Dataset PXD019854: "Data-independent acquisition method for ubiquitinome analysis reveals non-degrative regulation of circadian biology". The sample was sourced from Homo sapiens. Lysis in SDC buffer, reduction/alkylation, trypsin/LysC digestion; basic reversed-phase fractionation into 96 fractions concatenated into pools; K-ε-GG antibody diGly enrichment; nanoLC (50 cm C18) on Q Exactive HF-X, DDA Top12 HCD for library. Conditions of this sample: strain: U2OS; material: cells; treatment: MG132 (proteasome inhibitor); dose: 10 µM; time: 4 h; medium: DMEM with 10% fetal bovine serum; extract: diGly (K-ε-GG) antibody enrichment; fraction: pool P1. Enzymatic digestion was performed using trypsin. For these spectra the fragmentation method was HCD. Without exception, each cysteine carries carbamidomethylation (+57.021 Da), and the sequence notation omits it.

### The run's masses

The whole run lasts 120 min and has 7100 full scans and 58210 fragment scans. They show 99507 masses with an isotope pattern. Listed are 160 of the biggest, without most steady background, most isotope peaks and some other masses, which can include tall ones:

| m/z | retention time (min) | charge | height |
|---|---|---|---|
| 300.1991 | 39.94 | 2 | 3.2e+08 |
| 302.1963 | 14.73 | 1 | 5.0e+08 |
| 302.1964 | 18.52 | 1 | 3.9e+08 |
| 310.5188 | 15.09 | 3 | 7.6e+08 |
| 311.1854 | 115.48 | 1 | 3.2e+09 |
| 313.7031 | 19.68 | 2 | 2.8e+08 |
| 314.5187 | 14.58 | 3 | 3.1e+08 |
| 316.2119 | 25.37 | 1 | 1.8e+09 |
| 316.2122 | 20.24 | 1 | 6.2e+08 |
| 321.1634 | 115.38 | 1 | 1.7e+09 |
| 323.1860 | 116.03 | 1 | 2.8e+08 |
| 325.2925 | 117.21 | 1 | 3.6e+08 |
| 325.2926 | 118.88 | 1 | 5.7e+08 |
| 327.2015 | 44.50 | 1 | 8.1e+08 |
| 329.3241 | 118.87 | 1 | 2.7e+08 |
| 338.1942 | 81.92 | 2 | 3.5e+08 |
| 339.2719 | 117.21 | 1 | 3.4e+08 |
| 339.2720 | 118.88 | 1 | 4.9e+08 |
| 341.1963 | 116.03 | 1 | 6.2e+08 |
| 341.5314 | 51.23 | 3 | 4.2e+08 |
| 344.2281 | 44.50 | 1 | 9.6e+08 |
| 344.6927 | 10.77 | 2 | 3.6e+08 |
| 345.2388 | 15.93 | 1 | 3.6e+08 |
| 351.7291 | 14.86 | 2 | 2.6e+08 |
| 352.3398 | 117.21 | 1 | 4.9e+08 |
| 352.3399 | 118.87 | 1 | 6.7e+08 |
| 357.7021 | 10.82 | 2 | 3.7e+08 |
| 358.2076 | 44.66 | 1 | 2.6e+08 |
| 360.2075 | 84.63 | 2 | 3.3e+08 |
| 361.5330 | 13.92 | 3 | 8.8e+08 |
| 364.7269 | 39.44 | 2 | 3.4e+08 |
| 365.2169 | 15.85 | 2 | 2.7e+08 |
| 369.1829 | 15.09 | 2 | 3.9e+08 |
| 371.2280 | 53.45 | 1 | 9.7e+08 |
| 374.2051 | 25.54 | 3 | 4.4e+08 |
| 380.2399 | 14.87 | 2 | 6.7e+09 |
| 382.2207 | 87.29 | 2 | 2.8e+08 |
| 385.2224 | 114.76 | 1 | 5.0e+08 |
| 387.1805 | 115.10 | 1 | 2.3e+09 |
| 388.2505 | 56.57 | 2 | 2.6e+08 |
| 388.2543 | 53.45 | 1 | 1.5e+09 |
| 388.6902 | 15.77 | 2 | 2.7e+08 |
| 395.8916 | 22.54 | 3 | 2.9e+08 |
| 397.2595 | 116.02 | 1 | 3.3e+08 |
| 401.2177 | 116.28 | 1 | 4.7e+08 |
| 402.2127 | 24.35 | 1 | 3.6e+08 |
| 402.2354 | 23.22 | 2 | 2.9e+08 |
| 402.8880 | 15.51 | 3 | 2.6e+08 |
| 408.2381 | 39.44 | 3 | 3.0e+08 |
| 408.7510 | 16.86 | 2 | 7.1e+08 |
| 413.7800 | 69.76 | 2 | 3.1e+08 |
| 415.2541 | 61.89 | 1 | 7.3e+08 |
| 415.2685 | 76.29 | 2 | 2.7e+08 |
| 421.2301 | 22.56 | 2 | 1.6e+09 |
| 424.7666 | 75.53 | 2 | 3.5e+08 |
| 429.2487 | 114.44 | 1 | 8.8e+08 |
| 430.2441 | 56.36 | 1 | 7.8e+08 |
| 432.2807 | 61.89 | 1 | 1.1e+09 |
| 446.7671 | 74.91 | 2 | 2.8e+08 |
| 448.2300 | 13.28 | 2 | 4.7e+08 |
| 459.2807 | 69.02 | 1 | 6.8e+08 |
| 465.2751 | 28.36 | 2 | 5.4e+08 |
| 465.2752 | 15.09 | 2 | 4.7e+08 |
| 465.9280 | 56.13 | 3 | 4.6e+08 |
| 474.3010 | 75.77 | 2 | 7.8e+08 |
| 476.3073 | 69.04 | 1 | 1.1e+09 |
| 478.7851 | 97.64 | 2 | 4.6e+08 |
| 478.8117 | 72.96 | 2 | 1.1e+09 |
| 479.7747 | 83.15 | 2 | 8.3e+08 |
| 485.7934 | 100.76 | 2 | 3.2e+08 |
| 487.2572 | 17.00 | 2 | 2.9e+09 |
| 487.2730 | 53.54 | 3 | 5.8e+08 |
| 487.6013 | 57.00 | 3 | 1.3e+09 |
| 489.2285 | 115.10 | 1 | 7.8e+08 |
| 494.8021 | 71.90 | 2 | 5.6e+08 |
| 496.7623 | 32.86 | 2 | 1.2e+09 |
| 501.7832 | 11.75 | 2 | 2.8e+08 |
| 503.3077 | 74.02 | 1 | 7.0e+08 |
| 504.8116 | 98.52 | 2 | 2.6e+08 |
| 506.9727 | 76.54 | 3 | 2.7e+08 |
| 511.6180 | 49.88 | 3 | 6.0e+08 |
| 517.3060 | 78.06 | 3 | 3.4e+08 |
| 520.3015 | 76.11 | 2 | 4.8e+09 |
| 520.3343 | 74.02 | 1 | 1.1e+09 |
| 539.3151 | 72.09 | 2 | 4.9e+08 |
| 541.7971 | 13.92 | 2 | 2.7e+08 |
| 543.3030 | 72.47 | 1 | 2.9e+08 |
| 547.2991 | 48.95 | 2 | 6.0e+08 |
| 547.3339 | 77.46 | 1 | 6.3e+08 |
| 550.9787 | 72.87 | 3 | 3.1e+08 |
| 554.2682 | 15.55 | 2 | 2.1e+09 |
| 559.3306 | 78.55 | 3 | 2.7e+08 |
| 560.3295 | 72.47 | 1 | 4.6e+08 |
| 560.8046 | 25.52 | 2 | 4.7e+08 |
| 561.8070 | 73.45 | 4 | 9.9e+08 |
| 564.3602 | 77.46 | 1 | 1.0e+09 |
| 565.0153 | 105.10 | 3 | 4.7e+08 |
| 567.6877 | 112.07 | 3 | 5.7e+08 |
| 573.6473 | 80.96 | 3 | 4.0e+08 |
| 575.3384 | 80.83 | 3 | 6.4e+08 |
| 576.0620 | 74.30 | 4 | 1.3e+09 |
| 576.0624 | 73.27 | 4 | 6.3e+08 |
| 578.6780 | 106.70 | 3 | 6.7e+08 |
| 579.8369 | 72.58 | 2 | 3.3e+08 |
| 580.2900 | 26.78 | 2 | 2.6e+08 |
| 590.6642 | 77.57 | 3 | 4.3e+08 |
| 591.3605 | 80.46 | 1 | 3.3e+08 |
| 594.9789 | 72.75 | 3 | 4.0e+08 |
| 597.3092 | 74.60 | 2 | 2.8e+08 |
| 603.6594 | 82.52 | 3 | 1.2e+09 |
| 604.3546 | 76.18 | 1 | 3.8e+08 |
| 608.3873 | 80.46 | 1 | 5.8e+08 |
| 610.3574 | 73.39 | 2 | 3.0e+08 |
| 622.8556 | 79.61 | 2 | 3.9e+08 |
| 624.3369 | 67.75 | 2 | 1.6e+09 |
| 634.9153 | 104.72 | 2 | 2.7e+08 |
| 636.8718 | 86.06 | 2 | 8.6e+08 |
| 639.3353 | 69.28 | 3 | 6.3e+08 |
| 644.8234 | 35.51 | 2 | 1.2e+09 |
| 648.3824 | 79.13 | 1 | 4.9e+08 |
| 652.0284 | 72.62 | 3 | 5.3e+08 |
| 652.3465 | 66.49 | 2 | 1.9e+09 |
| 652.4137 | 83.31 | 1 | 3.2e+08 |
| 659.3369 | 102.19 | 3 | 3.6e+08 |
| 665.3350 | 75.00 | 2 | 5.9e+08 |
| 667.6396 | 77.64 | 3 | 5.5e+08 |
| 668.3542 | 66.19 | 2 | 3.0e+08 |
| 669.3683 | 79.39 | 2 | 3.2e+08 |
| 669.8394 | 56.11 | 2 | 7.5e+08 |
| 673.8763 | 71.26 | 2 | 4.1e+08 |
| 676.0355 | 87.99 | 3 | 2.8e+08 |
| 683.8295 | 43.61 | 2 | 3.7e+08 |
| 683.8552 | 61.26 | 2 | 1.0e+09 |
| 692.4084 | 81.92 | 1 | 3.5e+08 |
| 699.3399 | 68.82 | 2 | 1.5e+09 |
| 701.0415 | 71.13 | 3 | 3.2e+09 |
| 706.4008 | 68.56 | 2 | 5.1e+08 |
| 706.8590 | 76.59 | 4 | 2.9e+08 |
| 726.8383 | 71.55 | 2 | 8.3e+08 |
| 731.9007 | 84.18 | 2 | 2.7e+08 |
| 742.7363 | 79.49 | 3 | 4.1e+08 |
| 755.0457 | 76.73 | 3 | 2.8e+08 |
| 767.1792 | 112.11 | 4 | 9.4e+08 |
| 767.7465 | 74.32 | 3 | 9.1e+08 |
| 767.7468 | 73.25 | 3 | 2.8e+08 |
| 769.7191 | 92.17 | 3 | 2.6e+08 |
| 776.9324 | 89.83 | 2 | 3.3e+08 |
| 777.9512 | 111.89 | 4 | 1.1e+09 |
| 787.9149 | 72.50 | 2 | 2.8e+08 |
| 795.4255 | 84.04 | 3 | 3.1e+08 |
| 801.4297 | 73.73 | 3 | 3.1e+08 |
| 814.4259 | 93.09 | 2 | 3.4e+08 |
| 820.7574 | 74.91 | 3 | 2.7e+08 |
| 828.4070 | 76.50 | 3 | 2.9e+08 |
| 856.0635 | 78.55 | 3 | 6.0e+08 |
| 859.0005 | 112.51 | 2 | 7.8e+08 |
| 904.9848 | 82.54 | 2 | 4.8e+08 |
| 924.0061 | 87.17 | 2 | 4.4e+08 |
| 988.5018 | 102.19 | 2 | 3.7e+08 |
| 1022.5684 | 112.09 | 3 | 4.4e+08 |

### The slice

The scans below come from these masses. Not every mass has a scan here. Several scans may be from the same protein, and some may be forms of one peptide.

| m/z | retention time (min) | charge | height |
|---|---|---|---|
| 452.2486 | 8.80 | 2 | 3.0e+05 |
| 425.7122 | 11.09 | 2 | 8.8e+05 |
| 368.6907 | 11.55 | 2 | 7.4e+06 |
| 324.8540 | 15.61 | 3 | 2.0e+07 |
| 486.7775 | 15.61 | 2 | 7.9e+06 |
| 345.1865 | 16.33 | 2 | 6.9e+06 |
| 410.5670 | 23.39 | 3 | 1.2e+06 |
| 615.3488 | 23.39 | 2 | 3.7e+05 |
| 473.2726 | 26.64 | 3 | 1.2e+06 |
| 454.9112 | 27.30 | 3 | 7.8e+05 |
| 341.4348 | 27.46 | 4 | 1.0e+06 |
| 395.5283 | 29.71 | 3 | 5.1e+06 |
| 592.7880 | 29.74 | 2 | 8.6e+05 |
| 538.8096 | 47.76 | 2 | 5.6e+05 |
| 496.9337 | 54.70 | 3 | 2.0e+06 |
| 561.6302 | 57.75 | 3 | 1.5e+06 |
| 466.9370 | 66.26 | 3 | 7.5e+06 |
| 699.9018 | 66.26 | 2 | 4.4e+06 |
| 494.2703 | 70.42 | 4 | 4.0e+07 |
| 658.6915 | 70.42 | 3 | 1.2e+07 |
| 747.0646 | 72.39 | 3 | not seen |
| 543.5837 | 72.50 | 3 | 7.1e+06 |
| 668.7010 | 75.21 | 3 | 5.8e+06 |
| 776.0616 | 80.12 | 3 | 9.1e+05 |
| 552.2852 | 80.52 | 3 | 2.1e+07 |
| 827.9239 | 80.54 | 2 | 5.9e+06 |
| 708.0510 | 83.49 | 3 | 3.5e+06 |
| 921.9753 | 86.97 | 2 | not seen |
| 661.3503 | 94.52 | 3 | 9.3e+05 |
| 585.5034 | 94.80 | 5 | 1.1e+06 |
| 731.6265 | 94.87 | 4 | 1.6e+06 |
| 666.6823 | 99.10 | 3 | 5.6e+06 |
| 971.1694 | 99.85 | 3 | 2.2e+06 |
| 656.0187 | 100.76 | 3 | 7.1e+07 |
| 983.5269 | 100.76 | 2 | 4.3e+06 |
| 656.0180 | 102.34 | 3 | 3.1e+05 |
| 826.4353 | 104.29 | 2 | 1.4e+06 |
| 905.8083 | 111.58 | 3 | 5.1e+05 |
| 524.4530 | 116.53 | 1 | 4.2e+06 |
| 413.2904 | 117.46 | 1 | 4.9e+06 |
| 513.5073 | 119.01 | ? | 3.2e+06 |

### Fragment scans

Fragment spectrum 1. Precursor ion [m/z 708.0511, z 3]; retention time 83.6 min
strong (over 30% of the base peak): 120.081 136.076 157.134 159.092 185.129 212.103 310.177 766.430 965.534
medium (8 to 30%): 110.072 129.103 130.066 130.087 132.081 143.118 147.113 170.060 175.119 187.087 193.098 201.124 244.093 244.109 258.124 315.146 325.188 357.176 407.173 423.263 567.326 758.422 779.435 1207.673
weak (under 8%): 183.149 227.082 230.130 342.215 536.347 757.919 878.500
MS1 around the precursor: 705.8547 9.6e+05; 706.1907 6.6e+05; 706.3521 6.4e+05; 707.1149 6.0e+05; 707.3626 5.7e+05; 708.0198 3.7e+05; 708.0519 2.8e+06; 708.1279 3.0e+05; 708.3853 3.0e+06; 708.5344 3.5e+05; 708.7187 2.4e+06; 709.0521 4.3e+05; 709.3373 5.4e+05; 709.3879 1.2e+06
Fragment annotation: 147.113: y1 | 310.177: y2 | 423.263: y3 | 536.347: y4 | 779.435: y6 | 878.500: y7 | 965.534: y8 | 1207.673: y9 | 766.430: y12^2+ | 185.129: b2 | 129.103: y1-H2O | 130.087: y1-NH3 | 757.919: y12-NH3^2+ | 157.134: a2 | 212.103: internal PN | 230.130: internal AW-CO | 244.093: internal NE | 244.109: internal WG | 258.124: internal AW | 315.146: internal AWG | 325.188: internal PNL | 357.176: internal NEL | 407.173: internal WGY | 567.326: internal PNLK[+114.0429] | 136.076: Y immonium | 159.092: W immonium | 758.422: y12-NH3^2+ 13C
Peptide call: IAWGYPNLK[+114.0429]SVNELIYK
Chance of being right: 99%

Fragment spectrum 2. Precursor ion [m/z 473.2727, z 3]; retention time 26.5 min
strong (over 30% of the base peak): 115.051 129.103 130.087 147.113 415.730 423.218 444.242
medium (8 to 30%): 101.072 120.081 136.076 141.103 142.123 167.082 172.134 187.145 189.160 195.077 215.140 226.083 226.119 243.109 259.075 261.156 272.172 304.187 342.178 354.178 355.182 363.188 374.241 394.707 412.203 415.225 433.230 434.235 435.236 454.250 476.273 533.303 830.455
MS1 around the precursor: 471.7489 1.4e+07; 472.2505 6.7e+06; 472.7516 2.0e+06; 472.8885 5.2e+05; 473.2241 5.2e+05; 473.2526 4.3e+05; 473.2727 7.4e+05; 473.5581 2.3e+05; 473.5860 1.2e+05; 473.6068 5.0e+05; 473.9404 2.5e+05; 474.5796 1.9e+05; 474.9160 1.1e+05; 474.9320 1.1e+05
Fragment annotation: 147.113: y1 | 261.156: y2 | 374.241: y3 | 215.140: b2 | 129.103: y1-H2O | 130.087: y1-NH3 | 187.145: a2 | 101.072: Q immonium
Peptide call: LTQAK[+114.0429]SSTLINK
Chance of being right: 90%

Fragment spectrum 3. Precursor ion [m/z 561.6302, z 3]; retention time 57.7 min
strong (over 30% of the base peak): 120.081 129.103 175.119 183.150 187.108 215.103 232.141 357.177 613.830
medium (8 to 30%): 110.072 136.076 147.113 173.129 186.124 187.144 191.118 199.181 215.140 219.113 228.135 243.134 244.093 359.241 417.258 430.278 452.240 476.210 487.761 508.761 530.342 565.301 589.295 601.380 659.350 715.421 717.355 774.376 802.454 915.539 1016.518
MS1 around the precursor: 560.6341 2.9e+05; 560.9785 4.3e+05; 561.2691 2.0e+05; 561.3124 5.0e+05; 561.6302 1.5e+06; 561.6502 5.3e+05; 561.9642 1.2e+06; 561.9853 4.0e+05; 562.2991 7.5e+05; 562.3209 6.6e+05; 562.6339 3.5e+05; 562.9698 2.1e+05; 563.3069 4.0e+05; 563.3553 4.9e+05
Fragment annotation: 175.119: y1 | 359.241: y3 | 430.278: y4 | 659.350: y6 | 774.376: y7 | 1016.518: y8 | 508.761: y8^2+ | 565.301: y9^2+ | 613.830: y10^2+ | 215.103: b2 | 187.108: a2 | 215.140: internal IE-CO | 243.134: internal IE
Peptide call: DVIEPIK[+114.0429]DNDAAIR
Chance of being right: 99%

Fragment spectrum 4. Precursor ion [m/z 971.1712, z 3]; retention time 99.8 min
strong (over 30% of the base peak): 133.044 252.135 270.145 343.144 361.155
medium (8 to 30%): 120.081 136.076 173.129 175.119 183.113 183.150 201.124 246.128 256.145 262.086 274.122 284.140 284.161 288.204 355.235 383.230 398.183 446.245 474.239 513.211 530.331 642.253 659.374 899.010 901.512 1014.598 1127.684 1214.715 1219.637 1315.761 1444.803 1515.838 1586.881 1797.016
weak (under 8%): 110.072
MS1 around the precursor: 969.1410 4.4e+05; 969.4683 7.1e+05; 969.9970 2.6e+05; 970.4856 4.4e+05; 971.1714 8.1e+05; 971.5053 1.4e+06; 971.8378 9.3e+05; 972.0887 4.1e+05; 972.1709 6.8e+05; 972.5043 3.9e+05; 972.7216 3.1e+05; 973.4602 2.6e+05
Fragment annotation: 175.119: y1 | 288.204: y2 | 530.331: y4 | 659.374: y5 | 901.512: y6 | 1014.598: y7 | 1127.684: y8 | 1214.715: y9 | 1315.761: y10 | 1444.803: y11 | 1515.838: y12 | 1586.881: y13 | 1797.016: y15 | 899.010: y15^2+ | 1219.637: y20^2+ | 201.124: b2 | 361.155: b3 | 474.239: b4 | 183.113: b2-H2O | 343.144: b3-H2O | 173.129: a2 | 446.245: a4 | 246.128: internal CL-CO | 256.145: internal PW-CO | 262.086: internal TC | 274.122: internal CL | 284.140: internal PW | 398.183: internal PWN | 513.211: internal PWND | 642.253: internal PWNDE | 133.044: C(cam) immonium
Peptide call: VTCLPWNDEPLAAETSLLK[+114.0429]EELLR
Chance of being right: 99%

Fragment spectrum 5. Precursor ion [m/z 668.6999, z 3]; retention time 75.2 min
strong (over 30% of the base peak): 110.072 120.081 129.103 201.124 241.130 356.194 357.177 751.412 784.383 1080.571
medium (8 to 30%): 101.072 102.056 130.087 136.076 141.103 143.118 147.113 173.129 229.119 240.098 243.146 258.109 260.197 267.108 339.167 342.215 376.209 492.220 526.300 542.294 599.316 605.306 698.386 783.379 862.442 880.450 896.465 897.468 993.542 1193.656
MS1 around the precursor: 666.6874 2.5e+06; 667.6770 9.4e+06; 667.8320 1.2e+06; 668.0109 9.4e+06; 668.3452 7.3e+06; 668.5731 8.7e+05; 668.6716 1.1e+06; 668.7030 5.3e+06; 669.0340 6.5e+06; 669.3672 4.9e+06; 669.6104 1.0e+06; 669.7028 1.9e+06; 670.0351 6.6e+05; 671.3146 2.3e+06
Fragment annotation: 147.113: y1 | 260.197: y2 | 526.300: y4 | 751.412: y6 | 376.209: y6^2+ | 880.450: y7 | 993.542: y8 | 1080.571: y9 | 1193.656: y10 | 356.194: b2 | 129.103: y1-H2O | 130.087: y1-NH3 | 862.442: y7-H2O | 339.167: b2-NH3 | 173.129: internal LS-CO | 201.124: internal LS | 229.119: internal VE | 240.098: internal EQ-H2O | 258.109: internal EQ | 267.108: internal HE | 342.215: internal K[+114.0429]V | 357.177: internal VEQ | 492.220: internal EPQH | 599.316: internal K[+114.0429]VEQ | 605.306: internal PQHEL | 101.072: Q immonium | 102.056: E immonium | 110.072: H immonium
Peptide call: [+42.0106]-AK[+114.0429]VEQVLSLEPQHELK
Chance of being right: 99%

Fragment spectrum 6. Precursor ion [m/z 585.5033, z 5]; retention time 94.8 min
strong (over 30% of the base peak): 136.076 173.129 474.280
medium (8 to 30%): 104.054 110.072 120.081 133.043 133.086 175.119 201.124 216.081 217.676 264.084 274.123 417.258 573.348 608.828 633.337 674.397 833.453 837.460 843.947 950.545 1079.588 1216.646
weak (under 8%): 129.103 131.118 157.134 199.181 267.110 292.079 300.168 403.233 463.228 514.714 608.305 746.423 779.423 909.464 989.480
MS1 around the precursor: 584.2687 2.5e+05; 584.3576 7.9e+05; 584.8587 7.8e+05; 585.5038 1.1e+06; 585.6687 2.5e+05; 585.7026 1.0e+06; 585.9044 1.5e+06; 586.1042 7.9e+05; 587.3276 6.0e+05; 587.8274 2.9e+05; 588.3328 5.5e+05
Fragment annotation: 175.119: y1 | 417.258: y2 | 474.280: y3 | 573.348: y4 | 674.397: y5 | 837.460: y6 | 950.545: y7 | 1079.588: y8 | 1216.646: y9 | 608.828: y9^2+ | 779.423: y12^2+ | 843.947: y13^2+ | 909.464: y14^2+ | 989.480: y15^2+ | 201.124: b2 | 833.453: b7 | 173.129: a2 | 264.084: internal CM-CO | 267.110: internal HE | 274.123: internal IC | 292.079: internal CM | 300.168: internal GK[+114.0429] | 463.228: internal GK[+114.0429]Y | 104.054: M immonium | 110.072: H immonium | 133.043: C(cam) immonium | 136.076: Y immonium
Peptide call: SLGK[+114.0429]YGIICMEDLIHEIYTVGK[+114.0429]R
Chance of being right: 85%

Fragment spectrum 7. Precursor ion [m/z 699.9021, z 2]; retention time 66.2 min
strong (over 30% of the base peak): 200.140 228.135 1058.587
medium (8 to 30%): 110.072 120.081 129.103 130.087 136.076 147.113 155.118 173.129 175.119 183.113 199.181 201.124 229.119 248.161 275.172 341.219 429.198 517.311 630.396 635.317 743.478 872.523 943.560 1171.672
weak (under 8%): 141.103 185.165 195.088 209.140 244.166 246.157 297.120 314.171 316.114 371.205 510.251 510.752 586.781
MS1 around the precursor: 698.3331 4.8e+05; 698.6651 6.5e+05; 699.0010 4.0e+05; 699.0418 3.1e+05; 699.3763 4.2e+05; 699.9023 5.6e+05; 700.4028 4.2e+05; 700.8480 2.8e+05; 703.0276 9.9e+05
Fragment annotation: 147.113: y1 | 275.172: y3 | 517.311: y4 | 630.396: y5 | 743.478: y6 | 872.523: y7 | 943.560: y8 | 1058.587: y9 | 1171.672: y10 | 228.135: b2 | 341.219: b3 | 129.103: y1-H2O | 130.087: y1-NH3 | 201.124: y2-NH3 | 200.140: a2 | 229.119: internal ID | 314.171: internal AEI | 316.114: internal DAE | 371.205: internal K[+114.0429]GA | 429.198: internal IDAE
Peptide call: NLIDAEIIK[+114.0429]GAK
Chance of being right: 99%

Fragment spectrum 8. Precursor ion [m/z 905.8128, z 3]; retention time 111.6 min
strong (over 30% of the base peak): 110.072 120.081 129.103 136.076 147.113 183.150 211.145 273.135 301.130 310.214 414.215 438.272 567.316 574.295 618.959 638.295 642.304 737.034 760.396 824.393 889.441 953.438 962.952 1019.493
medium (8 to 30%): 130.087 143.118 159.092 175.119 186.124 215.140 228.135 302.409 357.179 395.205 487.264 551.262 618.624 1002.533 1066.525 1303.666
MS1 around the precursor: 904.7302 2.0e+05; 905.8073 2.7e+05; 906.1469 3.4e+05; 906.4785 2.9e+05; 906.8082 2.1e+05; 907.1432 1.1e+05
Fragment annotation: 175.119: y1 | 551.262: y4 | 638.295: y5 | 824.393: y7 | 953.438: y8 | 1066.525: y9 | 301.130: b2 | 414.215: b3 | 487.264: y4-CH4SO | 574.295: y5-CH4SO | 760.396: y7-CH4SO | 889.441: y8-CH4SO | 273.135: a2 | 310.214: internal LVP | 357.179: internal INE | 438.272: internal PLVQ | 567.316: internal PLVQE | 159.092: W immonium
Peptide call: NWINETILVPLVQEIESVSTQM[+15.9949]R
Chance of being right: 90%

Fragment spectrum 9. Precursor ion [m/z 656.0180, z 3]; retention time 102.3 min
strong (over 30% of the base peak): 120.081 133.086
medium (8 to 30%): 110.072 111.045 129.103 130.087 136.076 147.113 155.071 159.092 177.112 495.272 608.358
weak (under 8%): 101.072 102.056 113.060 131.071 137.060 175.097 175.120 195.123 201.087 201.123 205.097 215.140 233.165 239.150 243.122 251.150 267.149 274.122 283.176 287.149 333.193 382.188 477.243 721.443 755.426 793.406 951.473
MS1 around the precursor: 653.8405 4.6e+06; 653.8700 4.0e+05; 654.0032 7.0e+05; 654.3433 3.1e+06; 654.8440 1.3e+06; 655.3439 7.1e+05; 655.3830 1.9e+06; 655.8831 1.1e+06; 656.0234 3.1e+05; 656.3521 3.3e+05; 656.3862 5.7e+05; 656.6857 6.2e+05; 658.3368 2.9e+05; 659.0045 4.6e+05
Fragment annotation: 147.113: y1 | 333.193: y2 | 793.406: y6 | 951.473: y8 | 495.272: b4 | 608.358: b5 | 721.443: b6 | 129.103: y1-H2O | 130.087: y1-NH3 | 382.188: internal PFH | 755.426: internal PFHLIF | 101.072: Q immonium | 110.072: H immonium | 120.081: F immonium | 159.092: W immonium
Peptide call: LPFHLIFFGTAQNFWK
Chance of being right: 90%

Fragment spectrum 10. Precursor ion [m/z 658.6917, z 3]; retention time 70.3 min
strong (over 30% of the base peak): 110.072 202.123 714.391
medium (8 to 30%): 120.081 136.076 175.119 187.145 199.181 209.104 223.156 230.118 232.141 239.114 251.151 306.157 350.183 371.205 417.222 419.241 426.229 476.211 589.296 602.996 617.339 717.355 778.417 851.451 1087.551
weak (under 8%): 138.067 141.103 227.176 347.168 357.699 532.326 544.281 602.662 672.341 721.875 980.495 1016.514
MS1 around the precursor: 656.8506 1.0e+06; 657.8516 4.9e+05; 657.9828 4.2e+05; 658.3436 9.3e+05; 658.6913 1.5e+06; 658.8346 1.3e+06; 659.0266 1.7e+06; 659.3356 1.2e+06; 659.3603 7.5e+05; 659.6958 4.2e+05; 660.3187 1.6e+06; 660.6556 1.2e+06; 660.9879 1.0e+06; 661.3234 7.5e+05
Fragment annotation: 175.119: y1 | 417.222: y3 | 617.339: y5 | 714.391: y6 | 357.699: y6^2+ | 851.451: y7 | 426.229: y7^2+ | 980.495: y8 | 672.341: y11^2+ | 721.875: y12^2+ | 778.417: y13^2+ | 602.662: y15^3+ | 306.157: b3 | 419.241: b4 | 532.326: b5 | 141.103: a2 | 199.181: internal LI-CO | 209.104: internal AH | 223.156: internal HL-CO | 227.176: internal LI | 251.151: internal HL | 110.072: H immonium | 136.076: Y immonium | 602.996: y15^3+ 13C
Peptide call: PAHLIVSLYEHPSINQR
Chance of being right: 99%

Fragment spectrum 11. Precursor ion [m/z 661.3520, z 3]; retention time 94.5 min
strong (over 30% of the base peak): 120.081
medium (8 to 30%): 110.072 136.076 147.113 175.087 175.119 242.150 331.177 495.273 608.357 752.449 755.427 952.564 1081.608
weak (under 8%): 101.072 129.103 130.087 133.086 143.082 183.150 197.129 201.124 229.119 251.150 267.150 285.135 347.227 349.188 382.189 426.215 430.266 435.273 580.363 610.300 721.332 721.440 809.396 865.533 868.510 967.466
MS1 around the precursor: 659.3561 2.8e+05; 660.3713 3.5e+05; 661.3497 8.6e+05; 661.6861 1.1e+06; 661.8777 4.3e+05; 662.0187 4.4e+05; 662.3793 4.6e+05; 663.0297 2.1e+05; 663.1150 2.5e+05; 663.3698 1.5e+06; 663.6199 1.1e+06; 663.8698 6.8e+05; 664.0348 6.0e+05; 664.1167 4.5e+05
Relative to scan 9, this peptide measures about 16.00 Da heavier. Recurring here: that scan's b4, b5, b6 and y1. Moved by the same mass: that scan's y2 to 349.188, y6 to 809.396, y8 to 967.466.
Fragment annotation: 147.113: y1 | 349.188: y2 | 610.300: y4 | 809.396: y6 | 967.466: y8 | 495.273: b4 | 608.357: b5 | 721.440: b6 | 868.510: b7 | 129.103: y1-H2O | 130.087: y1-NH3 | 331.177: y2-H2O | 721.332: y5-NH3 | 183.150: a2 | 580.363: a5 | 251.150: internal HL | 285.135: internal FH | 382.189: internal PFH | 755.427: internal PFHLIF | 101.072: Q immonium | 110.072: H immonium | 120.081: F immonium
Peptide call: LPFHLIFFGTAQNFW[+15.9949]K
Chance of being right: 90%

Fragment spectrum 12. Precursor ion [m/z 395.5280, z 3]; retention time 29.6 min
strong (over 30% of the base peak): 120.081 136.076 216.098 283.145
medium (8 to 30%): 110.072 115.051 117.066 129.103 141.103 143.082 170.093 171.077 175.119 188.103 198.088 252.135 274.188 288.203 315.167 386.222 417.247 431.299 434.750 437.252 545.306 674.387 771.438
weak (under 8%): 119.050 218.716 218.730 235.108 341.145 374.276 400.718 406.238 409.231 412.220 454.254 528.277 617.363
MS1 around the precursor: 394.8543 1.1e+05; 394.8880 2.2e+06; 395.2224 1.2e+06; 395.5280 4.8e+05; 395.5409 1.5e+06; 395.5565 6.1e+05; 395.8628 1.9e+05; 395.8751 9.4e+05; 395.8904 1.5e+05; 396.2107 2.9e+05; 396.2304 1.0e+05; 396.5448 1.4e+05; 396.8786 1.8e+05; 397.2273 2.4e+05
Fragment annotation: 175.119: y1 | 274.188: y2 | 437.252: y3 | 216.098: a2 | 120.081: F immonium | 136.076: Y immonium
Peptide call: NEDFK[+114.0429]YVR
Chance of being right: 90%

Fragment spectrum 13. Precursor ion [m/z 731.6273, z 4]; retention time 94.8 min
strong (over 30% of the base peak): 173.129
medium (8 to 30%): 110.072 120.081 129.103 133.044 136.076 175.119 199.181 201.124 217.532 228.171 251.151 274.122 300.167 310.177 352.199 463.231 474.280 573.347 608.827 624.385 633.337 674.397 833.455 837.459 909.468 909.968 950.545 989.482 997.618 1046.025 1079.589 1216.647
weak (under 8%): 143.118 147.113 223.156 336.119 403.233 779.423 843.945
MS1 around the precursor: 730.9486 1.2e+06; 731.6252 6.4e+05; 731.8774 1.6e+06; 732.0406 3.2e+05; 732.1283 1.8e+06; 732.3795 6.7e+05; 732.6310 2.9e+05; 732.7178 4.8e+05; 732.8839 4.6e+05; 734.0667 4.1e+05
The same neutral mass as scan 6, at another charge and at about the same time. Shared peaks include scan 6's y7, y8, y9, y9^2+, y12^2+, y13^2+, y14^2+ and y15^2+.
Fragment annotation: 175.119: y1 | 474.280: y3 | 573.347: y4 | 674.397: y5 | 837.459: y6 | 950.545: y7 | 1079.589: y8 | 1216.647: y9 | 608.827: y9^2+ | 779.423: y12^2+ | 843.945: y13^2+ | 909.468: y14^2+ | 989.482: y15^2+ | 1046.025: y16^2+ | 201.124: b2 | 833.455: b7 | 173.129: a2 | 223.156: internal IH-CO | 251.151: internal IH | 274.122: internal IC | 300.167: internal GK[+114.0429] | 463.231: internal GK[+114.0429]Y | 110.072: H immonium | 133.044: C(cam) immonium | 136.076: Y immonium | 909.968: y14^2+ 13C
Peptide call: SLGK[+114.0429]YGIICMEDLIHEIYTVGK[+114.0429]R
Chance of being right: 85%

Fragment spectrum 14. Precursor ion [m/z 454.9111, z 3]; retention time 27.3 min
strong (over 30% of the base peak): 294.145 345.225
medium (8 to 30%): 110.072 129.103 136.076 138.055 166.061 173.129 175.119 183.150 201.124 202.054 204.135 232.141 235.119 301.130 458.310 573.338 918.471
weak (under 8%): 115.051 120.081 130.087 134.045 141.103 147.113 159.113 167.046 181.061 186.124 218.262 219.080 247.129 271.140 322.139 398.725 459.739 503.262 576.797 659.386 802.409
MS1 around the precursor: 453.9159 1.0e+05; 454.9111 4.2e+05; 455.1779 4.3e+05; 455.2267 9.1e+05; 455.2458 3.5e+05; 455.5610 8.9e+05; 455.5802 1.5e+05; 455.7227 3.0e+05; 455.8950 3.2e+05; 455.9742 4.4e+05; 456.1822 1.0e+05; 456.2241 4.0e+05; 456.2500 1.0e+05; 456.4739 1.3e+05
Fragment annotation: 147.113: y1 | 204.135: y2 | 918.471: y7 | 459.739: y7^2+ | 576.797: y9^2+ | 129.103: y1-H2O | 130.087: y1-NH3 | 186.124: y2-H2O | 183.150: a2 | 110.072: H immonium | 136.076: Y immonium
Peptide call: LPPHPK[+114.0429]YPDGK
Chance of being right: 90%

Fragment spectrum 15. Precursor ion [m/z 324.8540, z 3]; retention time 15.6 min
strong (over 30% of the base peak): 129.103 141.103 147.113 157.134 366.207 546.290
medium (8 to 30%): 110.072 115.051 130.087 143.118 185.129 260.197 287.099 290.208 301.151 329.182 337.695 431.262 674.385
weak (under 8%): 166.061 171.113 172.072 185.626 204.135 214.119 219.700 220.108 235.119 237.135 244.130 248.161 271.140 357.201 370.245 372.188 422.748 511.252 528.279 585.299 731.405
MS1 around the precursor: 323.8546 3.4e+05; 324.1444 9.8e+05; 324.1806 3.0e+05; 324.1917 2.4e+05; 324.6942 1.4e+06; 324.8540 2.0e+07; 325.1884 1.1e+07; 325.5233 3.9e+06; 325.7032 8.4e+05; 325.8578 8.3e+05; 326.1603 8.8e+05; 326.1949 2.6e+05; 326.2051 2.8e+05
Fragment annotation: 147.113: y1 | 260.197: y2 | 431.262: y4 | 546.290: y5 | 185.129: b2 | 129.103: y1-H2O | 130.087: y1-NH3 | 528.279: y5-H2O | 157.134: a2 | 172.072: internal GN | 287.099: internal DGN
Peptide call: ALK[+114.0429]DGNIK
Chance of being right: 99%

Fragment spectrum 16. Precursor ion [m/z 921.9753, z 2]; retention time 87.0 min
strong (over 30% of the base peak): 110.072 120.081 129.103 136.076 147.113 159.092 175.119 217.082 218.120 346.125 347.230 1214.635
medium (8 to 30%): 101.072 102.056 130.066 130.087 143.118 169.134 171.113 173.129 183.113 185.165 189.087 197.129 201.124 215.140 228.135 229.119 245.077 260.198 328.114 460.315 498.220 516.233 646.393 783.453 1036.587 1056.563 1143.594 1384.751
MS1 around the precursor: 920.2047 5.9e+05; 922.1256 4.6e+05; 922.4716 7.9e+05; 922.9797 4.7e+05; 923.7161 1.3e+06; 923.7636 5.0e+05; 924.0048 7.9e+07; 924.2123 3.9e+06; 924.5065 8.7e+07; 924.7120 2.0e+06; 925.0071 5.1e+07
Fragment annotation: 147.113: y1 | 260.198: y2 | 347.230: y3 | 460.315: y4 | 646.393: y5 | 783.453: y6 | 1056.563: y8 | 1143.594: y9 | 1214.635: y10 | 1384.751: y12 | 217.082: b2 | 346.125: b3 | 516.233: b5 | 129.103: y1-H2O | 130.087: y1-NH3 | 328.114: b3-H2O | 498.220: b5-H2O | 189.087: a2 | 143.118: internal LG-CO | 171.113: internal LG | 173.129: internal IS-CO | 183.113: internal IS-H2O | 201.124: internal IS | 245.077: internal DE | 102.056: E immonium | 110.072: H immonium | 159.092: W immonium
Peptide call: TDELGLASSWHWISLK
Chance of being right: 99%

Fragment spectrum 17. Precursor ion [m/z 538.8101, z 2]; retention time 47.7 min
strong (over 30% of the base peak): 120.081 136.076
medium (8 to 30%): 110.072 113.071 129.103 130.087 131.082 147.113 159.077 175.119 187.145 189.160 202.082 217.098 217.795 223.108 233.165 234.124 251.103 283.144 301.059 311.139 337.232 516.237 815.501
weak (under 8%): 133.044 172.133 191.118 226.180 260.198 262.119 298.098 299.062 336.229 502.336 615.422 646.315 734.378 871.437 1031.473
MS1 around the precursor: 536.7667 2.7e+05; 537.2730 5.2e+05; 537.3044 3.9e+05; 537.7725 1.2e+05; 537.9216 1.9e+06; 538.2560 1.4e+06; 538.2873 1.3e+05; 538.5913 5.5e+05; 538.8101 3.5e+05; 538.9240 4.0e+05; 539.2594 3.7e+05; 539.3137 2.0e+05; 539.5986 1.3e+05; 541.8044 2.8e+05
Fragment annotation: 147.113: y1 | 260.198: y2 | 502.336: y3 | 615.422: y4 | 815.501: y6 | 262.119: b2 | 129.103: y1-H2O | 130.087: y1-NH3 | 234.124: a2 | 120.081: F immonium
Peptide call: NFAELK[+114.0429]IK
Chance of being right: 99%

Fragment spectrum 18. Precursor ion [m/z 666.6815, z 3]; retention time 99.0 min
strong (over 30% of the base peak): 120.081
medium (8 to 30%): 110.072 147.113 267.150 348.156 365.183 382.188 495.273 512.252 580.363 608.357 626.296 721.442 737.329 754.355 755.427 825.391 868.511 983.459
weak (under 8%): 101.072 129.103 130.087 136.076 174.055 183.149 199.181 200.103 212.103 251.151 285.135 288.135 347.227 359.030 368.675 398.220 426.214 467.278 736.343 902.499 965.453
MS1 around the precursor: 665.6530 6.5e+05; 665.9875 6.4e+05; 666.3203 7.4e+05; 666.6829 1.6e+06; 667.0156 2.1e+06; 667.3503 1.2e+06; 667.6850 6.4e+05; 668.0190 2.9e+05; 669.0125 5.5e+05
Relative to scan 9, the neutral mass is about 31.99 Da heavier. Recurring here: scan 9's b4, b5, b6 and y1. Moved by the same mass: scan 9's y2 to 365.183, y6 to 825.391, y8 to 983.459.
Fragment annotation: 147.113: y1 | 365.183: y2 | 512.252: y3 | 626.296: y4 | 754.355: y5 | 825.391: y6 | 983.459: y8 | 495.273: b4 | 608.357: b5 | 721.442: b6 | 868.511: b7 | 129.103: y1-H2O | 130.087: y1-NH3 | 348.156: y2-NH3 | 737.329: y5-NH3 | 965.453: y8-H2O | 183.149: a2 | 467.278: a4 | 580.363: a5 | 200.103: internal AQ | 251.151: internal HL | 285.135: internal FH | 382.188: internal PFH | 398.220: internal FHL | 755.427: internal PFHLIF | 101.072: Q immonium | 110.072: H immonium | 120.081: F immonium
Peptide call: LPFHLIFFGTAQNFW[+31.9898]K
Chance of being right: 90%

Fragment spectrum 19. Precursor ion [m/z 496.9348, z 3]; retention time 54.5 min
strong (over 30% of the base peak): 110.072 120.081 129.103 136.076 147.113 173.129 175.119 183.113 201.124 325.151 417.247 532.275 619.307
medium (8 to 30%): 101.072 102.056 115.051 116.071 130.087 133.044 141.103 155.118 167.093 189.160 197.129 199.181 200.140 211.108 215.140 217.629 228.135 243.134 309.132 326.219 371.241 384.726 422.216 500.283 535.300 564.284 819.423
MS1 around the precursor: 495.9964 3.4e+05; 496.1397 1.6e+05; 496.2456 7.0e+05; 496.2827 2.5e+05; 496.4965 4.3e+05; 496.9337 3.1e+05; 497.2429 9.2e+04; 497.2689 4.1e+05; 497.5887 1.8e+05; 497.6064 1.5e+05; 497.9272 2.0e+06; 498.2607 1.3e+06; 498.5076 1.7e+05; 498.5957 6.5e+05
Fragment annotation: 175.119: y1 | 564.284: y4 | 371.241: y3-CH4SO | 500.283: y4-CH4SO | 211.108: b2-H2O | 325.151: b3-H2O | 102.056: a1 | 201.124: a2
Peptide call: EVNLLNK[+114.0429]EIM[+15.9949]R
Chance of being right: 60%

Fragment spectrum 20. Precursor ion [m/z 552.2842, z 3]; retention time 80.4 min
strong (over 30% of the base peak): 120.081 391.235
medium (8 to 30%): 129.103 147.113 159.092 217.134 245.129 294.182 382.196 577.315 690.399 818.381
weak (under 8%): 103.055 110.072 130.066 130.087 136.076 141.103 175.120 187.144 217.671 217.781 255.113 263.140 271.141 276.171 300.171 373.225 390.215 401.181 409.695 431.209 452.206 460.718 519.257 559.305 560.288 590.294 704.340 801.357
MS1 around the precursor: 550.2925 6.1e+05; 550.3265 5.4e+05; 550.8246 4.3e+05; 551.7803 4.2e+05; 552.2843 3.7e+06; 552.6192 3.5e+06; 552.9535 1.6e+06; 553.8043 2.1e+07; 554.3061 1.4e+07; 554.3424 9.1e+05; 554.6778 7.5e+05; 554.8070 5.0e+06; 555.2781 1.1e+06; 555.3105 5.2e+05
Fragment annotation: 147.113: y1 | 294.182: y2 | 391.235: y3 | 577.315: y4 | 690.399: y5 | 390.215: b2 | 519.257: b3 | 590.294: b4 | 704.340: b5 | 818.381: b6 | 409.695: b6^2+ | 129.103: y1-H2O | 130.087: y1-NH3 | 276.171: y2-H2O | 373.225: y3-H2O | 559.305: y4-H2O | 560.288: y4-NH3 | 801.357: b6-NH3 | 401.181: b6-NH3^2+ | 217.134: internal PF-CO | 245.129: internal PF | 300.171: internal LW | 431.209: internal WPF | 120.081: F immonium | 159.092: W immonium
Peptide call: FK[+114.0429]EANNFLWPFK
Chance of being right: 99%

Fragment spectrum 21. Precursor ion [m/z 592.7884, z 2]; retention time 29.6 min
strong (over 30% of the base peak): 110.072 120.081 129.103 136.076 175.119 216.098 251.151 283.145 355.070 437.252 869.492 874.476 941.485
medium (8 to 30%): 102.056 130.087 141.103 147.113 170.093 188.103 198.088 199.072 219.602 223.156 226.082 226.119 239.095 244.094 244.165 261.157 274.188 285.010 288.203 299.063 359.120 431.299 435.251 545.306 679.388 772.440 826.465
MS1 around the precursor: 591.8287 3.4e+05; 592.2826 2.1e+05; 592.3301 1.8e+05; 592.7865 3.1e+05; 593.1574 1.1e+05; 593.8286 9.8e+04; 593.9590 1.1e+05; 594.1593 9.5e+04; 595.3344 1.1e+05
Same neutral mass as scan 12, at another charge and at about the same time. Recurring here: scan 12's y1, y2 and y3.
Fragment annotation: 175.119: y1 | 274.188: y2 | 437.252: y3 | 679.388: y4 | 826.465: y5 | 941.485: y6 | 244.094: b2 | 359.120: b3 | 226.082: b2-H2O | 216.098: a2 | 102.056: E immonium | 120.081: F immonium | 136.076: Y immonium
Peptide call: NEDFK[+114.0429]YVR
Chance of being right: 99%

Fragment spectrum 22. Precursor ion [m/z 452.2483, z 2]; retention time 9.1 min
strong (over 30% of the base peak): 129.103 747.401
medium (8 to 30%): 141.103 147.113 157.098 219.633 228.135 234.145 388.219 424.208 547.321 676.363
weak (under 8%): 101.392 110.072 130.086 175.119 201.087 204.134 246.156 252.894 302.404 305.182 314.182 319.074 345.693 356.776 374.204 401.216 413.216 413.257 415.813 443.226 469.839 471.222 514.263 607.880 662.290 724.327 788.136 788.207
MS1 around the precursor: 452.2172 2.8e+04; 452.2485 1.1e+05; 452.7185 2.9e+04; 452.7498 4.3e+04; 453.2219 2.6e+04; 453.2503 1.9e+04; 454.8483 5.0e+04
Fragment annotation: 147.113: y1 | 234.145: y2 | 305.182: y3 | 547.321: y4 | 676.363: y5 | 747.401: y6 | 374.204: y6^2+ | 157.098: b2 | 228.135: b3 | 130.086: y1-NH3 | 129.103: a2 | 201.087: internal AE | 314.182: internal K[+114.0429]A | 401.216: internal K[+114.0429]AS | 443.226: internal AEK[+114.0429] | 514.263: internal AEK[+114.0429]A
Peptide call: GVAEK[+114.0429]ASK
Chance of being right: 95%

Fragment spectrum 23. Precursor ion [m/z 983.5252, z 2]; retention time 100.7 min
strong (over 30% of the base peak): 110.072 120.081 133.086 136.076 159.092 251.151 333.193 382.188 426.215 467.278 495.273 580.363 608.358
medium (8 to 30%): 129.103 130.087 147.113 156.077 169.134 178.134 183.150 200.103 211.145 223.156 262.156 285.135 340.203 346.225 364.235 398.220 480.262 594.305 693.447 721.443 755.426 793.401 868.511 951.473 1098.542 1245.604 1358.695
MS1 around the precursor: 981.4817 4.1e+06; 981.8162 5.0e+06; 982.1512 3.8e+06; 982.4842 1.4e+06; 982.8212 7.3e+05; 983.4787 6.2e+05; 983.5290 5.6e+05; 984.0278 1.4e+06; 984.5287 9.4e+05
The same neutral mass as scan 9, at another charge, but 2 min earlier. The peaks in common include scan 9's b4, b5, b6, y1, y2, y6 and y8.
Fragment annotation: 147.113: y1 | 333.193: y2 | 480.262: y3 | 594.305: y4 | 793.401: y6 | 951.473: y8 | 1098.542: y9 | 1245.604: y10 | 1358.695: y11 | 211.145: b2 | 495.273: b4 | 608.358: b5 | 721.443: b6 | 868.511: b7 | 129.103: y1-H2O | 130.087: y1-NH3 | 340.203: b3-H2O | 183.150: a2 | 467.278: a4 | 580.363: a5 | 693.447: a6 | 200.103: internal AQ | 223.156: internal HL-CO | 251.151: internal HL | 285.135: internal FH | 364.235: internal HLI | 382.188: internal PFH | 398.220: internal FHL | 755.426: internal PFHLIF | 110.072: H immonium | 120.081: F immonium | 159.092: W immonium
Peptide call: LPFHLIFFGTAQNFWK
Chance of being right: 99%

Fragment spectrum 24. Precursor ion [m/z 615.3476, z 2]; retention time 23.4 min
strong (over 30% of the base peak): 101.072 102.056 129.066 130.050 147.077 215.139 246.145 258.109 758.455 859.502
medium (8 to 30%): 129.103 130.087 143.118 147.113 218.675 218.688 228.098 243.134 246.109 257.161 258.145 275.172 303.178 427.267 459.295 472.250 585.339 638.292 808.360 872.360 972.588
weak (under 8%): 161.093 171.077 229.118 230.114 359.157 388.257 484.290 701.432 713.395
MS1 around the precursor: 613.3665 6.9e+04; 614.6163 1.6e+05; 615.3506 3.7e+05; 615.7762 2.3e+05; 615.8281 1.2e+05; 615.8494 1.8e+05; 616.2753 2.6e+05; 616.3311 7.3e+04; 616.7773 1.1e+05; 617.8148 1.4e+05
Fragment annotation: 147.113: y1 | 275.172: y2 | 388.257: y3 | 459.295: y4 | 701.432: y5 | 758.455: y6 | 859.502: y7 | 972.588: y8 | 129.066: b2 | 258.109: b3 | 129.103: y1-H2O | 130.087: y1-NH3 | 257.161: y2-H2O | 258.145: y2-NH3 | 101.072: a2 | 230.114: a3 | 215.139: internal IT | 243.134: internal EI | 427.267: internal K[+114.0429]AI | 472.250: internal TGK[+114.0429]A | 484.290: internal GK[+114.0429]AI | 102.056: E immonium
Peptide call: GAEITGK[+114.0429]AIQK
Chance of being right: 99%

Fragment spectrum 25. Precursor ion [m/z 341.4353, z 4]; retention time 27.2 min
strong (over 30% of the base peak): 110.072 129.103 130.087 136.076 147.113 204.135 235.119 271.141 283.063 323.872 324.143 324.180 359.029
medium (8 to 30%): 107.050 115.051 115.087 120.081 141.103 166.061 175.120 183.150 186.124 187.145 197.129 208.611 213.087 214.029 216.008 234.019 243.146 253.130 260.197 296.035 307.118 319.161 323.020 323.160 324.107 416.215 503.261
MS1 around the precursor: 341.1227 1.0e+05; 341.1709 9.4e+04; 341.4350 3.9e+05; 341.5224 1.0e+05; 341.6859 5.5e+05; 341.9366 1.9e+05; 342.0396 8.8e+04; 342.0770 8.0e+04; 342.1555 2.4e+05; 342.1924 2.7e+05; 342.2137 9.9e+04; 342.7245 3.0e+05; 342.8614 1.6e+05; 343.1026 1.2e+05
Fragment annotation: 147.113: y1 | 204.135: y2 | 319.161: y3 | 416.215: y4 | 208.611: y4^2+ | 129.103: y1-H2O | 130.087: y1-NH3 | 186.124: y2-H2O | 183.150: a2 | 503.261: internal PK[+114.0429]Y | 110.072: H immonium | 136.076: Y immonium
Peptide call: LPPHPK[+114.0429]YPDGK
Chance of being right: 90%

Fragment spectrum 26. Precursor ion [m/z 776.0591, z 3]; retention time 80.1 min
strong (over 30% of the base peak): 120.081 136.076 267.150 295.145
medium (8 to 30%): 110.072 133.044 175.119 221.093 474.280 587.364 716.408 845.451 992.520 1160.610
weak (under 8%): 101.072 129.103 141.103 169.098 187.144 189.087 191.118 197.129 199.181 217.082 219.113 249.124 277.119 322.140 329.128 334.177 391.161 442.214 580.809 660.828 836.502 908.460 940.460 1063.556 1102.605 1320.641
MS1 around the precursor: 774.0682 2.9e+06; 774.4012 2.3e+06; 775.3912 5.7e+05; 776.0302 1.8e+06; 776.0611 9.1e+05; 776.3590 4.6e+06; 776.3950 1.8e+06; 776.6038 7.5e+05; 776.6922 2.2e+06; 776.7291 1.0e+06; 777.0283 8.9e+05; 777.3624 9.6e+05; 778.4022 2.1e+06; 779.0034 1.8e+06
Fragment annotation: 175.119: y1 | 836.502: y7 | 1102.605: y9 | 940.460: y15^2+ | 221.093: b2 | 334.177: b3 | 908.460: y15-CH4SO^2+ | 110.072: H immonium | 133.044: C(cam) immonium | 136.076: Y immonium
Peptide call: YGIICM[+15.9949]EDLIHEIYTVGKR
Chance of being right: 90%

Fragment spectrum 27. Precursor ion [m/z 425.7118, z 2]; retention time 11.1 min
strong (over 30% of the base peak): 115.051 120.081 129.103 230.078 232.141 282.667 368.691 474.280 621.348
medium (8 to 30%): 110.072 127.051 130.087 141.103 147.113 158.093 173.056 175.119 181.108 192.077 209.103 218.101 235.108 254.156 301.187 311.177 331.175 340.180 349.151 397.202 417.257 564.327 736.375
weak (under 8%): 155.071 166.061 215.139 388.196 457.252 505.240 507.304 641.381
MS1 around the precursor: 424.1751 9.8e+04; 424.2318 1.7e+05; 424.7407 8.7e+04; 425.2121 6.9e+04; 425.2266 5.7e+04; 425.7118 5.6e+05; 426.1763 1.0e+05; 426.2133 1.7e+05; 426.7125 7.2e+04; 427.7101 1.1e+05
Fragment annotation: 175.119: y1 | 232.141: y2 | 474.280: y3 | 621.348: y4 | 311.177: y4^2+ | 736.375: y5 | 368.691: y5^2+ | 397.202: y6^2+ | 115.051: b2 | 230.078: b3 | 158.093: y1-NH3 | 457.252: y3-NH3 | 388.196: y6-H2O^2+ | 173.056: internal GD | 505.240: internal DFK[+114.0429] | 120.081: F immonium
Peptide call: GGDFK[+114.0429]GR
Chance of being right: 99%

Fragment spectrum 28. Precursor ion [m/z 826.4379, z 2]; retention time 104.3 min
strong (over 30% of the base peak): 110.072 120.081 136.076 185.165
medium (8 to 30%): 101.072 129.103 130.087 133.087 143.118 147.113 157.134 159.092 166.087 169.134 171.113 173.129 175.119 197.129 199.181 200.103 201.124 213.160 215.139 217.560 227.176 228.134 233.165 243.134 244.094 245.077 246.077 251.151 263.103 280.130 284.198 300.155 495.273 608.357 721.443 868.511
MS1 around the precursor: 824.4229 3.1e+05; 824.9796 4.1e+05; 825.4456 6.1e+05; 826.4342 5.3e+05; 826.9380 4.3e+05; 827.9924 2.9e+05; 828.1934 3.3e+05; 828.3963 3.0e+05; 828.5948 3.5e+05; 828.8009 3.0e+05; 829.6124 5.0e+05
Against scan 9, this peptide measures about 314.17 Da lighter. Shared peaks include scan 9's b4, b5 and b6.
Fragment annotation: 166.087: y1 | 280.130: y2 | 495.273: b4 | 608.357: b5 | 721.443: b6 | 868.511: b7 | 263.103: y2-NH3 | 101.072: Q immonium | 110.072: H immonium | 120.081: F immonium
Peptide call: LPFHLIFFGTAQNF
Chance of being right: 90%

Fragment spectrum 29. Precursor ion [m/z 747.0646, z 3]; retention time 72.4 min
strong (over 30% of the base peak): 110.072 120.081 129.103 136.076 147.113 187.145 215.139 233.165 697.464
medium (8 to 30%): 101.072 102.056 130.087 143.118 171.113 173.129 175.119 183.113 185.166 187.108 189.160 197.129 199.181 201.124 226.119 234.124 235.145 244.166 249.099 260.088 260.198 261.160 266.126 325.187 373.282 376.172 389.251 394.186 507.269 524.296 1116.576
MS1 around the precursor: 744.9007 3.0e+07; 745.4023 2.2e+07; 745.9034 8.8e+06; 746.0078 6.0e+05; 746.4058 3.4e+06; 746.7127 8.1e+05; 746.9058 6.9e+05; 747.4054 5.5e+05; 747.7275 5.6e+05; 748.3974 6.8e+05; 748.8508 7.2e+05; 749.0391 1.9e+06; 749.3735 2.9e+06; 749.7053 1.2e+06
Fragment annotation: 147.113: y1 | 260.198: y2 | 373.282: y3 | 187.145: y3^2+ | 697.464: y6 | 1116.576: y10 | 266.126: b2 | 394.186: b3 | 507.269: b4 | 129.103: y1-H2O | 130.087: y1-NH3 | 249.099: b2-NH3 | 376.172: b3-H2O | 143.118: internal LG-CO | 171.113: internal LG | 226.119: internal PQ | 233.165: internal FL-CO | 261.160: internal FL | 325.187: internal PQV | 101.072: Q immonium | 110.072: H immonium | 120.081: F immonium
Peptide call: HQQIK[+114.0429]NFLGSCDPQVILK
Chance of being right: 90%

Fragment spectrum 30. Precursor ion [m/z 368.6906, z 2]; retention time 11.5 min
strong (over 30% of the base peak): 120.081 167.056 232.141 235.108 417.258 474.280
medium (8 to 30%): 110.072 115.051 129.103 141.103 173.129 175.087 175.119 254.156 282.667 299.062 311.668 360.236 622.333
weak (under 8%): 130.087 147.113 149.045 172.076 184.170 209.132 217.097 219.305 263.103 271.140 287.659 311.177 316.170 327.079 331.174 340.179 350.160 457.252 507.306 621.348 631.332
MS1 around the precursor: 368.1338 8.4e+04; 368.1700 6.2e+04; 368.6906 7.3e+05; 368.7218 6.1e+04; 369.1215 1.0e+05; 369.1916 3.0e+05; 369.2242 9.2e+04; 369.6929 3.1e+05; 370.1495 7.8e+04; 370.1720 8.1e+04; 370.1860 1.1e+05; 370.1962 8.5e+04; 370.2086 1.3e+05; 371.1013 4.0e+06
Relative to scan 27, this peptide measures about 114.04 Da lighter. The peaks in common include that scan's b2, y1 and y2. Shifted by that mass, divided by the ion's charge: scan 27's y3 to 360.236, y4 to 507.306, y4^2+ to 254.156, y5 to 622.333, y5^2+ to 311.668.
Fragment annotation: 175.119: y1 | 232.141: y2 | 360.236: y3 | 507.306: y4 | 254.156: y4^2+ | 622.333: y5 | 311.668: y5^2+ | 340.179: y6^2+ | 115.051: b2 | 331.174: y6-H2O^2+ | 120.081: F immonium
Peptide call: GGDFKGR
Chance of being right: 99%

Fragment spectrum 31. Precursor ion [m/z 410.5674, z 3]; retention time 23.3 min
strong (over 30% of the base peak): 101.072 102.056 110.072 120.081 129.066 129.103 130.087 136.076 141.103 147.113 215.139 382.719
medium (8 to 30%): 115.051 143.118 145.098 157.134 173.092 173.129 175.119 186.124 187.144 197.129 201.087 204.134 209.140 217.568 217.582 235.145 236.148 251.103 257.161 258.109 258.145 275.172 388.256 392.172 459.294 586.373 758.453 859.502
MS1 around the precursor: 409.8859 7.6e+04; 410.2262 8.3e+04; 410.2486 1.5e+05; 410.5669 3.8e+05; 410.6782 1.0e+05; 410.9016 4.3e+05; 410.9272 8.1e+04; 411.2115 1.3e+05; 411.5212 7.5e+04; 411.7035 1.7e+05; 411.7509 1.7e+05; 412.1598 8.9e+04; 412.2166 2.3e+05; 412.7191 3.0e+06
Same neutral mass as scan 24, in a different charge state and at about the same time. The peaks in common include that scan's b2, b3, y1, y2, y3, y4, y6 and y7.
Fragment annotation: 147.113: y1 | 275.172: y2 | 388.256: y3 | 459.294: y4 | 758.453: y6 | 859.502: y7 | 129.066: b2 | 258.109: b3 | 129.103: y1-H2O | 130.087: y1-NH3 | 257.161: y2-H2O | 258.145: y2-NH3 | 101.072: a2 | 102.056: E immonium
Peptide call: GAEITGK[+114.0429]AIQK
Chance of being right: 99%

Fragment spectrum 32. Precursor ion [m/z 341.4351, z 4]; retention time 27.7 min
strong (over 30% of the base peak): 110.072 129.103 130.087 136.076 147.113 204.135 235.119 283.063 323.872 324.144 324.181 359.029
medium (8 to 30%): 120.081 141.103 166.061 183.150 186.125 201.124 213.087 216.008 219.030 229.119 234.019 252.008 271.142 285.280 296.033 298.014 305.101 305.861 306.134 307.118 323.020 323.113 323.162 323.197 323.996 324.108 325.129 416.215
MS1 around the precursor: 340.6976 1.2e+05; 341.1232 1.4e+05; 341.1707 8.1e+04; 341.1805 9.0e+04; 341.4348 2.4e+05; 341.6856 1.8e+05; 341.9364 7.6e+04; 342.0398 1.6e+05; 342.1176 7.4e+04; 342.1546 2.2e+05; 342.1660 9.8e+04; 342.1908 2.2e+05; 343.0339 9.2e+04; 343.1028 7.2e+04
The same precursor as scan 25. Recurring here: that scan's y1, y2 and y4.
Fragment annotation: 147.113: y1 | 204.135: y2 | 416.215: y4 | 129.103: y1-H2O | 130.087: y1-NH3 | 186.125: y2-H2O | 183.150: a2 | 110.072: H immonium | 136.076: Y immonium
Peptide call: LPPHPK[+114.0429]YPDGK
Chance of being right: 90%

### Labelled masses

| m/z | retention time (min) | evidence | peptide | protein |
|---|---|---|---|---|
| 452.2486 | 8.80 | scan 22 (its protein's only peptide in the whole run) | GVAEK[+114.0429]ASK | DENND4A (rests on one peptide) |
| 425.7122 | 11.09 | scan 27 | GGDFK[+114.0429]GR | TMEM209 |
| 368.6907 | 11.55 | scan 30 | GGDFKGR | TMEM209 |
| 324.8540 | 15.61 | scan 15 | ALK[+114.0429]DGNIK | KNTC1 |
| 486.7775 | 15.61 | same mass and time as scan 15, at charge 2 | ALK[+114.0429]DGNIK | KNTC1 |
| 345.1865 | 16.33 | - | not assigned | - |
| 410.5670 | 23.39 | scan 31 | GAEITGK[+114.0429]AIQK | SPART |
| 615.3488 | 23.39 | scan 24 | GAEITGK[+114.0429]AIQK | SPART |
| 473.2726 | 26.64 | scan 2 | LTQAK[+114.0429]SSTLINK | KNTC1 |
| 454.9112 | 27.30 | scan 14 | LPPHPK[+114.0429]YPDGK | TMEM209 |
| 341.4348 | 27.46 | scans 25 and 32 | LPPHPK[+114.0429]YPDGK | TMEM209 |
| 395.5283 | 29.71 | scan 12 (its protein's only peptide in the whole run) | NEDFK[+114.0429]YVR | PRPF38A (rests on one peptide) |
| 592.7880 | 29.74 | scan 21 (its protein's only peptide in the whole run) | NEDFK[+114.0429]YVR | PRPF38A (rests on one peptide) |
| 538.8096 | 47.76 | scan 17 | NFAELK[+114.0429]IK | RPL7 |
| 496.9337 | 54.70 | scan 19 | EVNLLNK[+114.0429]EIM[+15.9949]R (uncertain) | KNTC1, if the peptide is right |
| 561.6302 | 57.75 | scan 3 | DVIEPIK[+114.0429]DNDAAIR | MTHFR |
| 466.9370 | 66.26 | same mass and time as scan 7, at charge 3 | NLIDAEIIK[+114.0429]GAK | KNTC1 |
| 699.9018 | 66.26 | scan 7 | NLIDAEIIK[+114.0429]GAK | KNTC1 |
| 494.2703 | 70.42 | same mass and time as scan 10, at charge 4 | PAHLIVSLYEHPSINQR | KNTC1 |
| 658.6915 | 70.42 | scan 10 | PAHLIVSLYEHPSINQR | KNTC1 |
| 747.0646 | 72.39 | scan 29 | HQQIK[+114.0429]NFLGSCDPQVILK | KNTC1 |
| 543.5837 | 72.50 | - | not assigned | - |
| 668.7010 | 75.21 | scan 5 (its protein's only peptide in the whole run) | [+42.0106]-AK[+114.0429]VEQVLSLEPQHELK | VAPB (rests on one peptide) |
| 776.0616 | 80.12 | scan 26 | YGIICM[+15.9949]EDLIHEIYTVGKR | RPL7 |
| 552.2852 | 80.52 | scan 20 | FK[+114.0429]EANNFLWPFK | RPL7 |
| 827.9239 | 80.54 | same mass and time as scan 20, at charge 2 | FK[+114.0429]EANNFLWPFK | RPL7 |
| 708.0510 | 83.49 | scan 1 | IAWGYPNLK[+114.0429]SVNELIYK | RPL7 |
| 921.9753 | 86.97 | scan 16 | TDELGLASSWHWISLK | KNTC1 |
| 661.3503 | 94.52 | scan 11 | LPFHLIFFGTAQNFW[+15.9949]K | KNTC1 |
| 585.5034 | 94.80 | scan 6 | SLGK[+114.0429]YGIICMEDLIHEIYTVGK[+114.0429]R | RPL7 |
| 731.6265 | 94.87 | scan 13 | SLGK[+114.0429]YGIICMEDLIHEIYTVGK[+114.0429]R | RPL7 |
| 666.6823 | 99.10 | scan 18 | LPFHLIFFGTAQNFW[+31.9898]K | KNTC1 |
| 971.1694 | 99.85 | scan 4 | VTCLPWNDEPLAAETSLLK[+114.0429]EELLR | MTHFR |
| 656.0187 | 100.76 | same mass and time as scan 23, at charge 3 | LPFHLIFFGTAQNFWK | KNTC1 |
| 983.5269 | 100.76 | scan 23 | LPFHLIFFGTAQNFWK | KNTC1 |
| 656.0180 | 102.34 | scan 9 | LPFHLIFFGTAQNFWK | KNTC1 |
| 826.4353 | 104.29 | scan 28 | LPFHLIFFGTAQNF | KNTC1 |
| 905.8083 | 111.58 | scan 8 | NWINETILVPLVQEIESVSTQM[+15.9949]R | TMEM209 |
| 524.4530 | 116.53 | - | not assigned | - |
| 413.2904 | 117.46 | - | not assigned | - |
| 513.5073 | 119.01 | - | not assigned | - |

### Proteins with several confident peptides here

- Scans 1, 6, 13, 17, 20 and 26: 5 peptides of Large ribosomal subunit protein uL30 (RPL7, P18124). These scans cover residues 24-31, 140-156 and 178-212 of its 248 residues.
- Scans 2, 7, 9, 10, 11, 15, 16, 18, 23, 28 and 29: 8 peptides of Kinetochore-associated protein 1 (KNTC1, P50748). These scans cover residues 246-257, 659-674, 1074-1081, 1591-1606, 1654-1665, 1769-1785 and 2089-2106 of its 2209 residues. Scan 19 may belong here too.
- Scans 3 and 4: 2 peptides of Methylenetetrahydrofolate reductase (NADPH) (MTHFR, P42898). These scans cover residues 282-295 and 450-473 of its 656 residues.
- Scans 8, 14, 25, 27, 30 and 32: 3 peptides of Transmembrane protein 209 (TMEM209, Q96SK2). These scans cover residues 341-363, 431-437 and 462-472 of its 561 residues.